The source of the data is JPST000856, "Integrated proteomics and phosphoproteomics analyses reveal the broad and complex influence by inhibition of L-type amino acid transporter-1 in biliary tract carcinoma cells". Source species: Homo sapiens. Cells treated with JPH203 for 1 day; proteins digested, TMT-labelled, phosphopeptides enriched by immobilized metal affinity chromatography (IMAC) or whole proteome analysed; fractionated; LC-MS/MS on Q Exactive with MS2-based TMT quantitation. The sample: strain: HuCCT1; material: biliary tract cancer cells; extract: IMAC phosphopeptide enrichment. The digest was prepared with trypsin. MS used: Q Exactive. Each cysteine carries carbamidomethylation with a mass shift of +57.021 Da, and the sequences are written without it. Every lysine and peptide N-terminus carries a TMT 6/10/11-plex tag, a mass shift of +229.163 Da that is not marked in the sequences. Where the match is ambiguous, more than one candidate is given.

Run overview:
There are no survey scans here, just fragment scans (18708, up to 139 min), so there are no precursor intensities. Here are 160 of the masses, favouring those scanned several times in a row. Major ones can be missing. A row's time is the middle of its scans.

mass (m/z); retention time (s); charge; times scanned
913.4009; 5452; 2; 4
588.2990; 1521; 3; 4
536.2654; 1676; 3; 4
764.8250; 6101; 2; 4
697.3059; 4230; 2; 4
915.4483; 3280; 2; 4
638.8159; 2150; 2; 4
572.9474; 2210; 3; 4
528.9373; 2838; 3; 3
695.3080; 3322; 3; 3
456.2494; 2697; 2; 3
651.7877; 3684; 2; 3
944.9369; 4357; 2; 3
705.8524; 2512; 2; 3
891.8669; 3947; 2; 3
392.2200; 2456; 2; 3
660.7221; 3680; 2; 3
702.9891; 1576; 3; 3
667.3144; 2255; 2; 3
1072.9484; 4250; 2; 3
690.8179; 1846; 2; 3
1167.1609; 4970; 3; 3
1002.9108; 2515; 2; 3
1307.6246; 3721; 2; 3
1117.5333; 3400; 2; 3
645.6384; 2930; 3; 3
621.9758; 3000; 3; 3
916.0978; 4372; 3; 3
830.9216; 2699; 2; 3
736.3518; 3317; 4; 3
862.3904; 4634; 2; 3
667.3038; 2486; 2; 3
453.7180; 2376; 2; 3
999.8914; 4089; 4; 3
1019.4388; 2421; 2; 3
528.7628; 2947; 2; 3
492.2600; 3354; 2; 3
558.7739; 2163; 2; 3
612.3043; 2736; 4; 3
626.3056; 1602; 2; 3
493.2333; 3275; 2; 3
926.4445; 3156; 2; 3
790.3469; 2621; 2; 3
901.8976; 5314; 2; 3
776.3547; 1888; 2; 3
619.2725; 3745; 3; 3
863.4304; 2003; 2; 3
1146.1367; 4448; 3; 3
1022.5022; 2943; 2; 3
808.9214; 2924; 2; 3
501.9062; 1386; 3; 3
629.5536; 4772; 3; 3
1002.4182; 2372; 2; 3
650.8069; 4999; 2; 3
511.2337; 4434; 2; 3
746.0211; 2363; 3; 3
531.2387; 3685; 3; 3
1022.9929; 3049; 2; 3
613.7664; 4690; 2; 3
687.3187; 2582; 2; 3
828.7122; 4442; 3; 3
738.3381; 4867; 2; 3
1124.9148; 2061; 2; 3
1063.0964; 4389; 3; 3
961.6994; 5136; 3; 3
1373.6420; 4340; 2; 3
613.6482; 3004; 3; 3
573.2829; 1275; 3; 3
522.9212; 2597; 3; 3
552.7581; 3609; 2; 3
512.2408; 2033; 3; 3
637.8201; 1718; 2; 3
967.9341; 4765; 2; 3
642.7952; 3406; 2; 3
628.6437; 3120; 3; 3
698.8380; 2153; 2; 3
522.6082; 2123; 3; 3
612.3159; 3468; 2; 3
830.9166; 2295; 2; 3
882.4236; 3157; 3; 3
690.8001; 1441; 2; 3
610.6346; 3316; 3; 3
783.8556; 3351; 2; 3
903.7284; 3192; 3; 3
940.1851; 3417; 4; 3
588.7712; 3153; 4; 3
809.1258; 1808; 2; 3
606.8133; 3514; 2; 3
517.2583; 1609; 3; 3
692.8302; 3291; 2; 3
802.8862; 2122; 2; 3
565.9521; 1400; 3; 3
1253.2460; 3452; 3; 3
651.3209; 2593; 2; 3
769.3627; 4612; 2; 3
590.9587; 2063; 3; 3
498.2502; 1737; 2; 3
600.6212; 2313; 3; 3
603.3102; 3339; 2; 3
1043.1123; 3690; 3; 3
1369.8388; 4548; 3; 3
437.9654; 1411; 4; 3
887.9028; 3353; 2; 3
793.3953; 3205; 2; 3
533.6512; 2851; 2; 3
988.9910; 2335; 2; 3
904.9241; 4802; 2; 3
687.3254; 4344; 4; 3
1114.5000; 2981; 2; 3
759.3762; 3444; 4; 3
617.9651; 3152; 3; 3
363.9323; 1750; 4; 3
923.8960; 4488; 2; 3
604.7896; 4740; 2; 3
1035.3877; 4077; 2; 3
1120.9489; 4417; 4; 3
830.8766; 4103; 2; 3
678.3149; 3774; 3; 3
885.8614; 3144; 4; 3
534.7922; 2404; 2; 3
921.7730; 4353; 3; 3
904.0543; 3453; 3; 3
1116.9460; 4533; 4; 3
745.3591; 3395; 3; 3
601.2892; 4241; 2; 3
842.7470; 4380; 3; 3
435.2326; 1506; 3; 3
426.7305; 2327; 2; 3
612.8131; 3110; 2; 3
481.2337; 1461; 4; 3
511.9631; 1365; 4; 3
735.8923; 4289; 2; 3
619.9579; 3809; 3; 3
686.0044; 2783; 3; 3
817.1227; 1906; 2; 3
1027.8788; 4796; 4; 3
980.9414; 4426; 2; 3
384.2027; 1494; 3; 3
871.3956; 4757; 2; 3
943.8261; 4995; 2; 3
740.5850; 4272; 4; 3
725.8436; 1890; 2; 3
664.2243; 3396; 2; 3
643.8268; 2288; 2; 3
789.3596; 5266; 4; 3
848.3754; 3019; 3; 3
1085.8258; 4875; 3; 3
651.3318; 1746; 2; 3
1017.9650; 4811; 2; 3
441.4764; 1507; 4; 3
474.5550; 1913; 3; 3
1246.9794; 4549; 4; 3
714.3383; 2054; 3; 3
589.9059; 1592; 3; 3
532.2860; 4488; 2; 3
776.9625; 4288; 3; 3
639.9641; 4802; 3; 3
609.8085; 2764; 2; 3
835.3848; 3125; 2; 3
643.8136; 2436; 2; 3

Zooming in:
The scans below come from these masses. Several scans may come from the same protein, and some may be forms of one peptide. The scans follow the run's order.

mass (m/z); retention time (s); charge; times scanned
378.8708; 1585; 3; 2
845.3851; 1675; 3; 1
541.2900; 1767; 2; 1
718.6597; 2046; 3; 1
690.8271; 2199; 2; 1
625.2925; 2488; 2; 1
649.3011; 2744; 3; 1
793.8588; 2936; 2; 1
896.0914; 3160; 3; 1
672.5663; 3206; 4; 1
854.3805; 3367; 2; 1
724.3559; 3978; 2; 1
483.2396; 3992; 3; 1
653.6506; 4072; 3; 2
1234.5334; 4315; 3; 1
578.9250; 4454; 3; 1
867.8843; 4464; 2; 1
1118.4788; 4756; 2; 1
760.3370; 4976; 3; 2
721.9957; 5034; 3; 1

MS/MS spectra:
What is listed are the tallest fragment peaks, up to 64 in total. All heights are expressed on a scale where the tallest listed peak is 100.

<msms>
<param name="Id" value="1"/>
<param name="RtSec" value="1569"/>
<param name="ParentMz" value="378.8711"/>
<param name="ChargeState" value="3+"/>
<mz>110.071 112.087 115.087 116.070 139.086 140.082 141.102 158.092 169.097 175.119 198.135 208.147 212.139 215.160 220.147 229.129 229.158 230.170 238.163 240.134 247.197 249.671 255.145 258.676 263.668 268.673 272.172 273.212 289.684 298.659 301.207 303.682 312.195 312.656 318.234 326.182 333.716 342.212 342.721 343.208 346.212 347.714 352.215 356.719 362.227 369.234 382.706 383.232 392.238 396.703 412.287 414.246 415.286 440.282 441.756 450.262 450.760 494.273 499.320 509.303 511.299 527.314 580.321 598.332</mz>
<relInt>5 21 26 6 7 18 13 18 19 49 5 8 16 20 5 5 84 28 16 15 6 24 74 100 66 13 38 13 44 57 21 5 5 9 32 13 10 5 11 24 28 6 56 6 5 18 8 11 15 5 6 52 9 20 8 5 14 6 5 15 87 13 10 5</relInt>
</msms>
Best match: ARS[+79.9663]PAAPR
Chance of being right: 99%
Marked peaks:
112.087,immonium R-NH3
141.102,internal-PA-CO
158.092,y1-NH3+
169.097,internal-PA
175.119,y1+
229.158,b2++
230.170,tag ion
240.134,internal-PAA
255.145,y2-NH3+
263.668,b3-H3PO4++
272.172,y2+
273.212,a1+
301.207,b1+
312.195,b4-H3PO4++
312.656,b3++
326.182,y3-NH3+
343.208,y3+
346.212,precursor-H3PO4+++
347.714,b5-H3PO4++
383.232,b6-H3PO4++
396.703,b5++
414.246,y4+
440.282,b2-NH3+
494.273,y5-NH3+
511.299,y5+
580.321,y6-H3PO4+

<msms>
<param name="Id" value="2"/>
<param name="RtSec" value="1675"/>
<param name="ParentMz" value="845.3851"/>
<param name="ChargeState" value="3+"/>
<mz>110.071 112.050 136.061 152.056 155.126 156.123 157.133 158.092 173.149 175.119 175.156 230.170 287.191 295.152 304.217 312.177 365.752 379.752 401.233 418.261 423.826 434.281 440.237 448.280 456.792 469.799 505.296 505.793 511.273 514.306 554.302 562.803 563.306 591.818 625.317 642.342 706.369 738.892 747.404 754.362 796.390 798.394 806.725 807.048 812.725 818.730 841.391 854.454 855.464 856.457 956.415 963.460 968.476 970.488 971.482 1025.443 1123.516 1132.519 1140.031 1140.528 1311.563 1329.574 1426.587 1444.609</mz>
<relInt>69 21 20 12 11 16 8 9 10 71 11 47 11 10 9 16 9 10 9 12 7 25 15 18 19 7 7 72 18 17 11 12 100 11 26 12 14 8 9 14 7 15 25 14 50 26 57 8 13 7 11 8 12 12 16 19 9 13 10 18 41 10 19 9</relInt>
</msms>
Best match: GNKHDDGTQS[+79.9663]DSENAGAHR
Chance of being right: 99%
Marked peaks:
110.071,immonium H
158.092,y1-NH3+
175.119,y1+
230.170,tag ion
287.191,b1+
295.152,y2-NH3+
312.177,y2+
379.752,b3++
401.233,b2+
440.237,y4+
448.280,b4++
505.793,b5++
511.273,y5+
554.302,b6-H2O++
563.306,b6++
591.818,b7++
625.317,y6+
642.342,b8++
706.369,b9++
754.362,y7+
798.394,b11-H3PO4++
812.725,precursor-H3PO4+++
841.391,y8+
956.415,y9+
963.460,b14-H3PO4++
1025.443,y10-H3PO4+
1311.563,y13-H3PO4+
1426.587,y14-H3PO4+

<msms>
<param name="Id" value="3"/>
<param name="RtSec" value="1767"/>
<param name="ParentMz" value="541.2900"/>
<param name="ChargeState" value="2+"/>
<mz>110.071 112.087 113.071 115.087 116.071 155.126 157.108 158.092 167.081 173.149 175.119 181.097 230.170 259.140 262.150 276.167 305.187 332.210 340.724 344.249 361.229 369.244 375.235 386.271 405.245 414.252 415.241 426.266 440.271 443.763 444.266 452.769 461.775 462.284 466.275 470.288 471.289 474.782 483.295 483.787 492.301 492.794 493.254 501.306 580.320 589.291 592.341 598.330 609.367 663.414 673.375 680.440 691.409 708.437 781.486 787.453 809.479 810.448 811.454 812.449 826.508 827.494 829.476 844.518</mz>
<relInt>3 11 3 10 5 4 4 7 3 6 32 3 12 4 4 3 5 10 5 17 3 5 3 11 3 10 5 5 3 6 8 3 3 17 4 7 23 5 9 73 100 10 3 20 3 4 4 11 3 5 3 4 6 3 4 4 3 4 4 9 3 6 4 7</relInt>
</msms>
Best match: RGPS[+79.9663]VTR
Chance of being right: 90%
Marked peaks:
112.087,immonium R-NH3
157.108,y1-H2O+
158.092,y1-NH3+
175.119,y1+
230.170,tag ion
259.140,y2-NH3+
276.167,y2+
305.187,b4-H3PO4++
375.235,y3+
386.271,b1+
405.245,b6-H3PO4++
426.266,b2-NH3+
492.301,precursor-H3PO4++
598.330,y6-H3PO4+
609.367,b4-H3PO4+
708.437,b5-H3PO4+
809.479,b6-H3PO4+

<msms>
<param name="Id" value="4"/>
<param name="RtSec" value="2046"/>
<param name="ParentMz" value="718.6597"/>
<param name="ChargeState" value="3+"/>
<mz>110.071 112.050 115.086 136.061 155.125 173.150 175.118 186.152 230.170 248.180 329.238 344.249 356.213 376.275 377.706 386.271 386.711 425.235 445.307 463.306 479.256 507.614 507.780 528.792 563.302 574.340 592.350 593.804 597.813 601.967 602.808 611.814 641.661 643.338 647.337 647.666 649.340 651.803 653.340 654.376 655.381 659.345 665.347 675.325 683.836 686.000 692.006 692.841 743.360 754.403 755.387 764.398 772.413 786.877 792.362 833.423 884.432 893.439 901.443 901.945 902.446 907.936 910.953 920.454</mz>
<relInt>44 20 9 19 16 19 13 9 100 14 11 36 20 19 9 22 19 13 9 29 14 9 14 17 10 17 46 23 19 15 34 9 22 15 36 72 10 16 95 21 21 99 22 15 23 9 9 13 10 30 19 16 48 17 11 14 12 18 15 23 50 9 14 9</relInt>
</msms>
Best match: RSPSDAGRS[+79.9663]S[+79.9663]GDESK
Chance of being right: 90%
Marked peaks:
230.170,tag ion
376.275,y1+
377.706,b5-H2O++
386.271,b1+
386.711,b5++
445.307,a2+
463.306,y2+
528.792,b8++
563.302,b9-H3PO4++
574.340,y3-H2O+
592.350,y3+
686.000,precursor-H3PO4+++
754.403,b5-H2O+
755.387,b5-NH3+
764.398,y5+
772.413,b5+
833.423,y6-H3PO4+

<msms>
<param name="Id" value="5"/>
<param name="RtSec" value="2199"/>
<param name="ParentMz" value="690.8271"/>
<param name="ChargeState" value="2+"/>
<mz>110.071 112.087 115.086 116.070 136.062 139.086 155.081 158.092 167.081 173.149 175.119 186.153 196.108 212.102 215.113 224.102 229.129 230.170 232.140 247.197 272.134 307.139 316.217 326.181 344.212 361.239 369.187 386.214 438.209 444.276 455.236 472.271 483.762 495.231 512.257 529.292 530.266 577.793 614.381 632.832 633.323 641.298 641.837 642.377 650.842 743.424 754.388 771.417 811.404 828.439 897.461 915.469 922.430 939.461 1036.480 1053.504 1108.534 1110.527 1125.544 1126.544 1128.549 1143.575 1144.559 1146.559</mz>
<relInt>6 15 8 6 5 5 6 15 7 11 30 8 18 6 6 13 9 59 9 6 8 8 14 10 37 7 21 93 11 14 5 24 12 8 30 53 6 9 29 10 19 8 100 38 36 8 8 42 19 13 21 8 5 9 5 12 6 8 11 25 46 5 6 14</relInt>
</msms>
Best match: NQGIEGS[+79.9663]PGGR
Chance of being right: 99%
Marked peaks:
112.087,immonium R-NH3
155.081,internal-PG
158.092,y1-NH3+
175.119,y1+
212.102,internal-PGG
215.113,y2-NH3+
230.170,tag ion
232.140,y2+
272.134,y3-NH3+
316.217,a1+
344.212,b1+
369.187,y4-NH3+
386.214,y4+
444.276,a2+
455.236,y5-H3PO4+
472.271,b2+
529.292,b3+
614.381,a4+
641.298,y7-H3PO4+
641.837,precursor-H3PO4++
642.377,b4+
743.424,a5+
754.388,b5-NH3+
771.417,b5+
828.439,b6+
897.461,b7-H3PO4+
939.461,y10-H3PO4+

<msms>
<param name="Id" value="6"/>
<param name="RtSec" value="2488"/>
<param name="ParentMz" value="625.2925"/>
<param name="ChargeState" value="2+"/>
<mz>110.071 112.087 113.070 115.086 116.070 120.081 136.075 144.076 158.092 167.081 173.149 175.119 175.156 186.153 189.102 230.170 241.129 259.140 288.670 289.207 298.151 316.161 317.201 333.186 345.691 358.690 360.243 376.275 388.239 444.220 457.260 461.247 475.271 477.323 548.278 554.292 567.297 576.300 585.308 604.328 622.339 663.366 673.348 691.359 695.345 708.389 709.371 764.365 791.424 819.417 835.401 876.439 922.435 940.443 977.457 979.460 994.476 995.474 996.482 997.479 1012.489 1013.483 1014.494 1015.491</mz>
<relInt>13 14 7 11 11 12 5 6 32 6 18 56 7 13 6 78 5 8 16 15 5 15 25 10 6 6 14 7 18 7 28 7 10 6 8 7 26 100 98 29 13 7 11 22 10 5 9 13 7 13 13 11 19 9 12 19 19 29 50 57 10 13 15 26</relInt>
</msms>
Best match: SAS[+79.9663]FSQGTR
Chance of being right: 70%
Close rivals: SASFS[+79.9663]QGTR (prob. 30%)
Marked peaks for the leading candidate:
112.087,immonium R-NH3
120.081,immonium F
158.092,y1-NH3+
175.119,y1+
230.170,tag ion
259.140,y2-NH3+
289.207,a1+
316.161,y3-NH3+
317.201,b1+
333.186,y3+
360.243,a2+
388.239,b2+
444.220,y4-NH3+
457.260,b3-H3PO4+
461.247,y4+
548.278,y5+
576.300,precursor-H3PO4++
604.328,b4-H3PO4+
691.359,b5-H3PO4+
695.345,y6+
764.365,y7-H3PO4+
819.417,b6-H3PO4+
835.401,y8-H3PO4+
876.439,b7-H3PO4+

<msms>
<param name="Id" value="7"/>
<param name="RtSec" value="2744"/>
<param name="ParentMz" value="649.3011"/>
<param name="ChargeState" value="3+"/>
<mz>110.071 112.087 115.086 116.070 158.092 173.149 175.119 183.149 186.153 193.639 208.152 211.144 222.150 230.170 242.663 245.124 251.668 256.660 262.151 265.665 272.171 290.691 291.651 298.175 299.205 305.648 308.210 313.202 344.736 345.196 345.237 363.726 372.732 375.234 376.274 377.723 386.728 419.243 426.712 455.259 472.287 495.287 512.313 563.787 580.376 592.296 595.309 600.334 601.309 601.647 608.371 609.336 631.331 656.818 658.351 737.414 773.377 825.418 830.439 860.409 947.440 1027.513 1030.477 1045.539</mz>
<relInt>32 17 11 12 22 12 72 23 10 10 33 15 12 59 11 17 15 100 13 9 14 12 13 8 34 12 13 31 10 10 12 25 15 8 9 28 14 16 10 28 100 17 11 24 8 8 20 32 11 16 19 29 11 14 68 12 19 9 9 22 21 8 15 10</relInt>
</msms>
Best match: RGS[+79.9663]LEM[+15.9949]SSDGEPLSR
Chance of being right: 99%
Marked peaks:
112.087,immonium R-NH3
158.092,y1-NH3+
175.119,y1+
183.149,internal-PL-CO
193.639,b1++
211.144,internal-PL
222.150,b2++
230.170,tag ion
245.124,y2-NH3+
256.660,b3-H3PO4++
262.151,y2+
298.175,internal-PLS
305.648,b3++
313.202,b4-H3PO4++
375.234,y3+
377.723,b5-H3PO4++
426.712,b5++
455.259,y4-NH3+
472.287,y4+
512.313,b3-H3PO4+
658.351,y6+
773.377,y7+
860.409,y8+
947.440,y9+
1030.477,y10-CH4SO+

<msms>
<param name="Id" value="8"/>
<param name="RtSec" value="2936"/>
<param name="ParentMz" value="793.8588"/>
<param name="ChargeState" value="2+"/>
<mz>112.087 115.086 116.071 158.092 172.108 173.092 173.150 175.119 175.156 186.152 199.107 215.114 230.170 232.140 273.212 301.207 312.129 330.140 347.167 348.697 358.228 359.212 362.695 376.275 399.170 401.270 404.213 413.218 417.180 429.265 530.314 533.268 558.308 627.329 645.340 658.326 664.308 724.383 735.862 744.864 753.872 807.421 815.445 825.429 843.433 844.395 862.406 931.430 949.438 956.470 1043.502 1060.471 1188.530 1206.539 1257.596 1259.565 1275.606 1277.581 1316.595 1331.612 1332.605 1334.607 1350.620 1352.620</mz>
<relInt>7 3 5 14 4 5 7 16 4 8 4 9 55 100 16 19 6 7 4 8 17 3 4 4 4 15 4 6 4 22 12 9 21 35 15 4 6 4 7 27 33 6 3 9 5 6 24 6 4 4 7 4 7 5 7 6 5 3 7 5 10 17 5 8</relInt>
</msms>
Best match: AGAES[+79.9663]PTMSVDGR
Chance of being right: 95%
Close rivals: AGAESPT[+79.9663]MSVDGR (prob. 5%)
Marked peaks for the leading candidate:
112.087,immonium R-NH3
158.092,y1-NH3+
175.119,y1+
199.107,internal-PT
215.114,y2-NH3+
230.170,tag ion
232.140,y2+
273.212,a1+
301.207,b1+
330.140,y3-NH3+
347.167,y3+
358.228,b2+
401.270,a3+
417.180,internal-PTMS
429.265,b3+
530.314,a4+
533.268,y5+
558.308,b4+
627.329,b5-H3PO4+
664.308,y6+
724.383,b6-H3PO4+
744.864,precursor-H3PO4++
825.429,b7-H3PO4+
844.395,y8-H2O+
862.406,y8+
931.430,y9-H3PO4+
956.470,b8-H3PO4+
1043.502,b9-H3PO4+
1060.471,y10-H3PO4+
1188.530,y12-H3PO4+
1257.596,b11-H3PO4+

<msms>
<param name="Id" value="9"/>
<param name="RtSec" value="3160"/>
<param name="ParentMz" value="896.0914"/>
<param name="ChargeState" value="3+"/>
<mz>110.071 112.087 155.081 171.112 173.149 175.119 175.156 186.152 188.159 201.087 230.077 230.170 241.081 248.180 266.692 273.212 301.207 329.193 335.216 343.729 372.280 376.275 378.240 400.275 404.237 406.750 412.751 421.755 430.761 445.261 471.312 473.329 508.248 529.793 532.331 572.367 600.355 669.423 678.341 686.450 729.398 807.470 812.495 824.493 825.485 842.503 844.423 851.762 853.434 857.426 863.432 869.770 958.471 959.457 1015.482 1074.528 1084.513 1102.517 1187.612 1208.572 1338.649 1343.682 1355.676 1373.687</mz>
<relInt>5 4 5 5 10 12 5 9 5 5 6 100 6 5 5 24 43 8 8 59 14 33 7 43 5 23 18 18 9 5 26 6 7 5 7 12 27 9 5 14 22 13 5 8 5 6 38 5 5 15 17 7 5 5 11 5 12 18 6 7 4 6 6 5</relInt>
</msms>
Best match: AVAEEDNGSIGEETDSS[+79.9663]PGRK
Chance of being right: 95%
Marked peaks:
112.087,immonium R-NH3
155.081,internal-PG
171.112,internal-VA
201.087,internal-AE
230.077,internal-DN
230.170,tag ion
266.692,y2++
273.212,a1+
301.207,b1+
335.216,y4-NH3++
343.729,y4++
372.280,a2+
376.275,y1+
378.240,y5-H3PO4++
400.275,b2+
421.755,y6-H3PO4++
471.312,b3+
529.793,y8-H3PO4++
572.367,y3-NH3+
600.355,b4+
669.423,y4-NH3+
686.450,y4+
729.398,b5+
842.503,y6-H3PO4+
844.423,b6+
863.432,precursor-H3PO4+++
958.471,b7+
1015.482,b8+
1074.528,a9+
1084.513,b9-H2O+
1102.517,b9+
1187.612,y9-H3PO4+
1373.687,y11-H3PO4+

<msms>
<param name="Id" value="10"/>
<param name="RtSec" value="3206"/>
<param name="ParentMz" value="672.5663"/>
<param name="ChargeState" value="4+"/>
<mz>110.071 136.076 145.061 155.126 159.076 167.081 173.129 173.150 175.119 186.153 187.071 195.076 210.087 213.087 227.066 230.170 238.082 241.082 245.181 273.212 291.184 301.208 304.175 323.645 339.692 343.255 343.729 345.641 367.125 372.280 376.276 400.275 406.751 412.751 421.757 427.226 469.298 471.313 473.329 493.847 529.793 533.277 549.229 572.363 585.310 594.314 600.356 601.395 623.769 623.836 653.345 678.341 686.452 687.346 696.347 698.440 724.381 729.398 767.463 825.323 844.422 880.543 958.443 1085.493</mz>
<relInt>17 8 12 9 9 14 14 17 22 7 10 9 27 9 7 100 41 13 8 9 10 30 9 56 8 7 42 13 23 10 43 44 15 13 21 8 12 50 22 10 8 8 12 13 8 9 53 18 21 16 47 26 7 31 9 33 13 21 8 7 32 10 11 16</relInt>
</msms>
Best match: AVAEEDNGSIGEETDSS[+79.9663]PGRK via the M+1 peak
Chance of being right: 85%
Close rivals: AVAEEDNGSIGEETDS[+79.9663]SPGRK via the M+1 peak (prob. 10%)
Marked peaks for the leading candidate:
230.170,tag ion
273.212,a1+
301.208,b1+
343.729,y4++
372.280,a2+
376.276,y1+
400.275,b2+
421.757,y6-H3PO4++
427.226,y5++
471.313,b3+
529.793,y8-H3PO4++
572.363,a4+
594.314,y9-H3PO4++
600.356,b4+
686.452,y4+
687.346,y11-H3PO4++
729.398,b5+
844.422,b6+
1085.493,b9-NH3+

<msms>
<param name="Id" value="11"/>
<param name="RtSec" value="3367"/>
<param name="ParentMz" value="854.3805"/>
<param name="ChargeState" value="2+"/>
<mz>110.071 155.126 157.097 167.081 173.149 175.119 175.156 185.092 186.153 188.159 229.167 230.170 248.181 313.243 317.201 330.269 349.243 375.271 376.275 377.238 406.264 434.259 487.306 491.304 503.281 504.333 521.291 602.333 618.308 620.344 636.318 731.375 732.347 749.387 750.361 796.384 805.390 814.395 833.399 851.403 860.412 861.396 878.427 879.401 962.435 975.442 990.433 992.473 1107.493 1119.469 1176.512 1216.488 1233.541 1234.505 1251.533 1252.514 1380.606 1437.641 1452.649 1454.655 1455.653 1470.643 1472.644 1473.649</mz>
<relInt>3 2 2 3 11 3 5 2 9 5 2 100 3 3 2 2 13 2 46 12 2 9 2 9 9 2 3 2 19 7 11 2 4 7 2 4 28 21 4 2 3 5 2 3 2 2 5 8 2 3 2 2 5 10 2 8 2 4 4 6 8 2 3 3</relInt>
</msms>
Best match: FGS[+79.9663]DNEEEDK
Chance of being right: 99%
Marked peaks:
230.170,tag ion
349.243,a1+
376.275,y1+
377.238,b1+
406.264,a2+
434.259,b2+
491.304,y2+
503.281,b3-H3PO4+
602.333,y3-H2O+
618.308,b4-H3PO4+
620.344,y3+
731.375,y4-H2O+
732.347,b5-H3PO4+
749.387,y4+
805.390,precursor-H3PO4++
860.412,y5-H2O+
861.396,b6-H3PO4+
878.427,y5+
975.442,y6-NH3+
990.433,b7-H3PO4+
992.473,y6+
1107.493,y7+
1119.469,b8-H3PO4+
1176.512,y8-H3PO4+
1233.541,y9-H3PO4+
1234.505,b9-H3PO4+

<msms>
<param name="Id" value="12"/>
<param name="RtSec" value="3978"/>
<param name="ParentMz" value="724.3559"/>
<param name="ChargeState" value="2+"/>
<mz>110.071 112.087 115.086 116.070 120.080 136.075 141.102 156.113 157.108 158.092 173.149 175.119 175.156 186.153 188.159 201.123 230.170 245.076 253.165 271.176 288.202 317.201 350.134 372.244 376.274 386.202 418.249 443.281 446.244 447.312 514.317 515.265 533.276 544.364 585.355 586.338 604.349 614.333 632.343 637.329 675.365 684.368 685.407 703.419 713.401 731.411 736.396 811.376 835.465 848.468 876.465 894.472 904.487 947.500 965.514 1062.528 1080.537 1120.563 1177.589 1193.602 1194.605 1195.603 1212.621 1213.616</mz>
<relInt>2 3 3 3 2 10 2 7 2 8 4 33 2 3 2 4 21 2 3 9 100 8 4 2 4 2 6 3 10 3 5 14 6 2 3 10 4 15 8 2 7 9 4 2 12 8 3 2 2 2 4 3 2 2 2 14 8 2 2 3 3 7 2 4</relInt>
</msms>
Best match: SES[+79.9663]VVYADIR
Chance of being right: 99%
Marked peaks:
112.087,immonium R-NH3
136.075,immonium Y
157.108,y1-H2O+
158.092,y1-NH3+
175.119,y1+
230.170,tag ion
271.176,y2-NH3+
288.202,y2+
317.201,b1+
350.134,internal-YAD
386.202,y3-NH3+
418.249,a2+
446.244,b2+
515.265,b3-H3PO4+
614.333,b4-H3PO4+
637.329,y5+
675.365,precursor-H3PO4++
713.401,b5-H3PO4+
736.396,y6+
811.376,b5+
835.465,y7+
876.465,b6-H3PO4+
904.487,y8-H3PO4+
947.500,b7-H3PO4+
1062.528,b8-H3PO4+

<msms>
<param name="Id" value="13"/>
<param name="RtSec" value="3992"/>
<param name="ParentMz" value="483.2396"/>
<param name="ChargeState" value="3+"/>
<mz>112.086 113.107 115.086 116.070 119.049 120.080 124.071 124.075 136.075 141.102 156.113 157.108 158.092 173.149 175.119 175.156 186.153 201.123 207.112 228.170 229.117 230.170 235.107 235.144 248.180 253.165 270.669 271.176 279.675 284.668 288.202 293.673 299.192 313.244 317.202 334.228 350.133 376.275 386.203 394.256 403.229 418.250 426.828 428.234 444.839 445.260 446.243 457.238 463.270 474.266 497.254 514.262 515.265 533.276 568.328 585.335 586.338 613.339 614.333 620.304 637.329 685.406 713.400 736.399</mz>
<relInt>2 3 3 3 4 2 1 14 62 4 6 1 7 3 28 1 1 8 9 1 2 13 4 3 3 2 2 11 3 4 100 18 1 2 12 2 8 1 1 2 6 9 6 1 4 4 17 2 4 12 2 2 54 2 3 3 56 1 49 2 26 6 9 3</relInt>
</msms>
Same neutral mass as scan 12, in a different charge state and at about the same time. Shared peaks include that scan's b1+, b2+, y1+, y2+, y5+ and y6+.
Best match: SES[+79.9663]VVYADIR
Chance of being right: 99%
Marked peaks:
112.086,immonium R-NH3
136.075,immonium Y
157.108,y1-H2O+
158.092,y1-NH3+
175.119,y1+
201.123,internal-DI-CO
207.112,internal-YA-CO
229.117,internal-DI
230.170,tag ion
235.107,internal-YA
271.176,y2-NH3+
288.202,y2+
317.202,b1+
350.133,internal-YAD
386.203,y3-NH3+
403.229,y3+
418.250,a2+
428.234,b2-H2O+
446.243,b2+
457.238,y4-NH3+
474.266,y4+
515.265,b3-H3PO4+
614.333,b4-H3PO4+
620.304,y5-NH3+
637.329,y5+
713.400,b5-H3PO4+
736.399,y6+

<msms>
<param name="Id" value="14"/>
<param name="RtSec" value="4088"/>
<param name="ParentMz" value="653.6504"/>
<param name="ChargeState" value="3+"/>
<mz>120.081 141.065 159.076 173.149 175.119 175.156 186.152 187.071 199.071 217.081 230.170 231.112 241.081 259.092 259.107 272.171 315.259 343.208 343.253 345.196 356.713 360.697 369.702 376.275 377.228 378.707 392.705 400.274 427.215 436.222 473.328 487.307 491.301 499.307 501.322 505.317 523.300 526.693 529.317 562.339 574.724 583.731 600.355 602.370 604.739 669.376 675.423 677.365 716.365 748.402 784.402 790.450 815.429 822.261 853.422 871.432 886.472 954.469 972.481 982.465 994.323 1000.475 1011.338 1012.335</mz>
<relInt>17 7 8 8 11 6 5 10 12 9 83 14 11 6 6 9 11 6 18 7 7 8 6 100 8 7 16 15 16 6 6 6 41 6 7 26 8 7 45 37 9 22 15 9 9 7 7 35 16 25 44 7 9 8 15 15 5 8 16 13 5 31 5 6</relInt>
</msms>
Best match: LGEAS[+79.9663]DSELADADK
Chance of being right: 98%
Marked peaks:
159.076,internal-GE-CO
187.071,internal-GE
199.071,internal-SE-H2O
217.081,internal-SE
230.170,tag ion
315.259,a1+
343.253,b1+
376.275,y1+
400.274,b2+
491.301,y2+
501.322,a3+
529.317,b3+
562.339,y3+
600.355,b4+
669.376,b5-H3PO4+
677.365,y4+
748.402,y5+
784.402,b6-H3PO4+
871.432,b7-H3PO4+
1000.475,b8-H3PO4+

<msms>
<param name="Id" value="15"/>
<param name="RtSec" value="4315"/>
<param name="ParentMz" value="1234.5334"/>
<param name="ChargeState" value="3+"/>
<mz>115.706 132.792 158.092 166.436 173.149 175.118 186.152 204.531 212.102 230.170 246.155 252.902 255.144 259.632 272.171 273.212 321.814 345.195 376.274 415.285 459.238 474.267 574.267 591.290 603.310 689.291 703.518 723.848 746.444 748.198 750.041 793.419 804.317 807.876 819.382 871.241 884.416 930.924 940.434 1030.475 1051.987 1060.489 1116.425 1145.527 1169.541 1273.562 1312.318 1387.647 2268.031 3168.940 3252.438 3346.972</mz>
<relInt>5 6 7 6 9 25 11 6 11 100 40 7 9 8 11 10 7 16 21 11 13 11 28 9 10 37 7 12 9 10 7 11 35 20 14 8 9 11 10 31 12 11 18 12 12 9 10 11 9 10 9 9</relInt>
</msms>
Best match: DNDDDQS[+79.9663]DKGTYT[+79.9663]IELENPNSEEVEAR
Chance of being right: 30%
Close rivals: DNDDDQS[+79.9663]DKGT[+79.9663]YTIELENPNSEEVEAR (prob. 30%); DNDDDQS[+79.9663]DKGTY[+79.9663]TIELENPNSEEVEAR (prob. 25%); DNDDDQSDKGT[+79.9663]Y[+79.9663]TIELENPNSEEVEAR (prob. 5%)
Marked peaks for the leading candidate:
158.092,y1-NH3+
175.118,y1+
230.170,tag ion
246.155,y2+
345.195,b1+
459.238,b2+
474.267,y4+
574.267,b3+
603.310,y5+
689.291,b4+
804.317,b5+
819.382,y7+
1030.475,y9+
1116.425,b8-H3PO4+
1273.562,y11+

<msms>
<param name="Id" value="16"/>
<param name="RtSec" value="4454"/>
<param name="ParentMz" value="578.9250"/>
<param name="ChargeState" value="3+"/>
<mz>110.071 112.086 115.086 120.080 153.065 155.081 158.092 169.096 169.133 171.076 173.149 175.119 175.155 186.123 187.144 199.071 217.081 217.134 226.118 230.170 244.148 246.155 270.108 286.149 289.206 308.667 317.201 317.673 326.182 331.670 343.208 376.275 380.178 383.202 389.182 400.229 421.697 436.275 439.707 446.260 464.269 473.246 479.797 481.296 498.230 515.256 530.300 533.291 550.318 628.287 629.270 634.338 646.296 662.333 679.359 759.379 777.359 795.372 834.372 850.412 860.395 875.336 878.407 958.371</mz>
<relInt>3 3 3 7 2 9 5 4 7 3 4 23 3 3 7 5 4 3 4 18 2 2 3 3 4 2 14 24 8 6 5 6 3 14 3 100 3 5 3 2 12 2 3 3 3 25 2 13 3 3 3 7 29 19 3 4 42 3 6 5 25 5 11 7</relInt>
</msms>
Best match: SFS[+79.9663]EDTLMDGPAR
Chance of being right: 99%
Marked peaks:
112.086,immonium R-NH3
120.080,immonium F
155.081,internal-GP
158.092,y1-NH3+
169.096,internal-PA
175.119,y1+
199.071,internal-DT-H2O
217.081,internal-DT
226.118,internal-GPA
230.170,tag ion
246.155,y2+
270.108,internal-DGP
289.206,a1+
317.201,b1+
326.182,y3-NH3+
343.208,y3+
383.202,y4-NH3+
400.229,y4+
436.275,a2+
446.260,b2-H2O+
464.269,b2+
498.230,y5-NH3+
515.256,y5+
533.291,b3-H3PO4+
628.287,y6-H2O+
629.270,y6-NH3+
646.296,y6+
662.333,b4-H3PO4+
759.379,y7+
777.359,b5-H3PO4+
875.336,b5+
878.407,b6-H3PO4+
958.371,b6-H2O+

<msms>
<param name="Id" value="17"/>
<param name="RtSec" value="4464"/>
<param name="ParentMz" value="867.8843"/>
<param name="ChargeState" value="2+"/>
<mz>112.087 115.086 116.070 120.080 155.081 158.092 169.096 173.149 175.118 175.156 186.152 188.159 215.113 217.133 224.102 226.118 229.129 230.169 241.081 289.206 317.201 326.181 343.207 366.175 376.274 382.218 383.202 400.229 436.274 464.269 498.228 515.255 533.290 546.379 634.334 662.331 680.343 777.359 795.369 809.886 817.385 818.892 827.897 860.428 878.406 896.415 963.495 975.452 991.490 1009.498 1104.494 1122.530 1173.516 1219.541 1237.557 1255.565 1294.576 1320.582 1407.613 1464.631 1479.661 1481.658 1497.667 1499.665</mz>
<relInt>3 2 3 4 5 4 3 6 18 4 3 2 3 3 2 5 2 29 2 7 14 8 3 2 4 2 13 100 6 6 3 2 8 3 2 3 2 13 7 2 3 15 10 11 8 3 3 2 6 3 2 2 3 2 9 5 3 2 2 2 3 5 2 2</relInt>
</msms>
The same neutral mass as scan 16, at another charge and at about the same time. Shared peaks include that scan's b1+, b2+, y1+, y3+, y4+ and y5+.
Best match: SFS[+79.9663]EDTLMDGPAR
Chance of being right: 99%
Marked peaks:
112.087,immonium R-NH3
120.080,immonium F
155.081,internal-GP
158.092,y1-NH3+
169.096,internal-PA
175.118,y1+
226.118,internal-GPA
229.129,y2-NH3+
230.169,tag ion
289.206,a1+
317.201,b1+
326.181,y3-NH3+
343.207,y3+
382.218,y4-H2O+
383.202,y4-NH3+
400.229,y4+
436.274,a2+
464.269,b2+
498.228,y5-NH3+
515.255,y5+
533.290,b3-H3PO4+
662.331,b4-H3PO4+
777.359,b5-H3PO4+
818.892,precursor-H3PO4++
860.428,y8+
878.406,b6-H3PO4+
975.452,y9+
991.490,b7-H3PO4+
1104.494,y10+
1122.530,b8-H3PO4+
1173.516,y11-H3PO4+
1237.557,b9-H3PO4+
1294.576,b10-H3PO4+
1320.582,y12-H3PO4+

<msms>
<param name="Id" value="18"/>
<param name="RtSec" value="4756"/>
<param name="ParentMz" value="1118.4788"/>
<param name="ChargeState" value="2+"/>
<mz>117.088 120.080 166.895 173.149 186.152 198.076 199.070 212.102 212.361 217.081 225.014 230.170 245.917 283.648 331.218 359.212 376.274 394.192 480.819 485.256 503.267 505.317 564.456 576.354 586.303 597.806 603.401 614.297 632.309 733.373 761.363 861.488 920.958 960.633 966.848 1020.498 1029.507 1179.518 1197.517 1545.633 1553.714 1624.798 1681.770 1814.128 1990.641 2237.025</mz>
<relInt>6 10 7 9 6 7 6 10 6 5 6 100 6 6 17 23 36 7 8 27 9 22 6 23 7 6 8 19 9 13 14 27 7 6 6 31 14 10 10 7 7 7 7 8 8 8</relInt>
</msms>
Best match: EGSEFS[+79.9663]FS[+79.9663]DGEVAEK
Chance of being right: 90%
Marked peaks:
120.080,immonium F
230.170,tag ion
331.218,a1+
359.212,b1+
376.274,y1+
485.256,b3-H2O+
503.267,b3+
505.317,y2+
576.354,y3+
614.297,b4-H2O+
632.309,b4+
761.363,b5-H2O+
861.488,y6+

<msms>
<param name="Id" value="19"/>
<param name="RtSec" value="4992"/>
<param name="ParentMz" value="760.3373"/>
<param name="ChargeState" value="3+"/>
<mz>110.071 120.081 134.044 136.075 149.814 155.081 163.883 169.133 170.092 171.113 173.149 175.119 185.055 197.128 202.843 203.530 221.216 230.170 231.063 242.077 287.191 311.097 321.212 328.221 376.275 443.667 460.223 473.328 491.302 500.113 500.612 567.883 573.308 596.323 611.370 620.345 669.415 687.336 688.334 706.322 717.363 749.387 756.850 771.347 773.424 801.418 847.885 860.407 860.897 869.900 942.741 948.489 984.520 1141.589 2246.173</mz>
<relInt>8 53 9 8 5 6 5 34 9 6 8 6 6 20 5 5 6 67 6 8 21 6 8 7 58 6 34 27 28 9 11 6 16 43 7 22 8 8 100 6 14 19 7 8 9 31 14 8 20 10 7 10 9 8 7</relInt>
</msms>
Against scan 11, this peptide measures about 571.24 Da heavier. Recurring here: that scan's y1+, y2+, y3+ and y4+. Shifted by that mass: scan 11's b1+ to 948.489 (b6+ here).
Best match: DDIDLFGS[+79.9663]DNEEEDK
Chance of being right: 99%
Marked peaks:
120.081,immonium F
230.170,tag ion
376.275,y1+
460.223,b2+
491.302,y2+
573.308,b3+
620.345,y3+
688.334,b4+
749.387,y4+
773.424,a5+
801.418,b5+
948.489,b6+

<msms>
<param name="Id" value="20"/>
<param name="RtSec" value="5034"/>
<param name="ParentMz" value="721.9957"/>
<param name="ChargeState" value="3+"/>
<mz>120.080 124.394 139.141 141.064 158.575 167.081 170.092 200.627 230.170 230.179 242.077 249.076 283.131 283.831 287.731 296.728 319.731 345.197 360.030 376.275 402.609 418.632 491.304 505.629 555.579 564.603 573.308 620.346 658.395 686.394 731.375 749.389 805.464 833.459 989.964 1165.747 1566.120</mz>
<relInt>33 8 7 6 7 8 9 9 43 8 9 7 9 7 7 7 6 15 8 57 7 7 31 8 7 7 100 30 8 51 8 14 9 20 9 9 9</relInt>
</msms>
Compared with scan 19, this peptide measures about 115.02 Da lighter. Recurring here: that scan's y1+, y2+, y3+ and y4+. Moved by the same mass: that scan's b2+ to 345.197 (b1+ here), b4+ to 573.308 (b3+ here), b5+ to 686.394 (b4+ here), b6+ to 833.459 (b5+ here).
Best match: DIDLFGS[+79.9663]DNEEEDK
Chance of being right: 99%
Marked peaks:
120.080,immonium F
230.170,tag ion
345.197,b1+
376.275,y1+
491.304,y2+
573.308,b3+
620.346,y3+
658.395,a4+
686.394,b4+
731.375,y4-H2O+
749.389,y4+
805.464,a5+
833.459,b5+

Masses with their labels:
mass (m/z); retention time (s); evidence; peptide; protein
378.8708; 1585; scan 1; ARS[+79.9663]PAAPR; GAS2L1
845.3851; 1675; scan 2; GNKHDDGTQS[+79.9663]DSENAGAHR; CEP170
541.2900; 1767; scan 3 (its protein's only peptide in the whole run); RGPS[+79.9663]VTR; CLCN2 (rests on one peptide)
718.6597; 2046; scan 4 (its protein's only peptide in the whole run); RSPSDAGRS[+79.9663]S[+79.9663]GDESK; NAV2 (rests on one peptide)
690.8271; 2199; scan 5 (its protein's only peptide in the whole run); NQGIEGS[+79.9663]PGGR; CCDC9B (rests on one peptide)
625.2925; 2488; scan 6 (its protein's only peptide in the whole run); SAS[+79.9663]FSQGTR (site uncertain); GAB2 (rests on one peptide)
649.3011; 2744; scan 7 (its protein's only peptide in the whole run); RGS[+79.9663]LEM[+15.9949]SSDGEPLSR; AEBP2 (rests on one peptide)
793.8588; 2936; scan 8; AGAES[+79.9663]PTMSVDGR (site uncertain); ZNF217
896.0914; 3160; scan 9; AVAEEDNGSIGEETDSS[+79.9663]PGRK; STIM1
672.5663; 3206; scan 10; AVAEEDNGSIGEETDSS[+79.9663]PGRK via the M+1 peak (site uncertain); STIM1
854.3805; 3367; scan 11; FGS[+79.9663]DNEEEDK; EEF1D
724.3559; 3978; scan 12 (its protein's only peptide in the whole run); SES[+79.9663]VVYADIR; MPZL1 (rests on one peptide)
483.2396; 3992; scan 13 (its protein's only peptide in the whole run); SES[+79.9663]VVYADIR; MPZL1 (rests on one peptide)
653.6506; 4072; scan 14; LGEAS[+79.9663]DSELADADK; CEP170
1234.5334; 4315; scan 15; DNDDDQS[+79.9663]DKGTYT[+79.9663]IELENPNSEEVEAR (site uncertain); CEP170
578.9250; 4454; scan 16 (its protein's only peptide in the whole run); SFS[+79.9663]EDTLMDGPAR; SH2D3A (rests on one peptide)
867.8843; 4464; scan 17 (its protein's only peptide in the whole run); SFS[+79.9663]EDTLMDGPAR; SH2D3A (rests on one peptide)
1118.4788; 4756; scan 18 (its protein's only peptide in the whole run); EGSEFS[+79.9663]FS[+79.9663]DGEVAEK; RIOK2 (rests on one peptide)
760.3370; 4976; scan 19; DDIDLFGS[+79.9663]DNEEEDK; EEF1D
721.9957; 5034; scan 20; DIDLFGS[+79.9663]DNEEEDK; EEF1D

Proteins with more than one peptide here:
- Scans 2, 14 and 15: 3 peptides of Centrosomal protein of 170 kDa (CEP170, Q5SW79). These scans cover residues 370-388, 491-517 and 1108-1121 of its 1584 residues.
- Scans 11, 19 and 20: 3 peptides of Elongation factor 1-delta (EEF1D, P29692). These scans cover residues 155-169 of its 281 residues.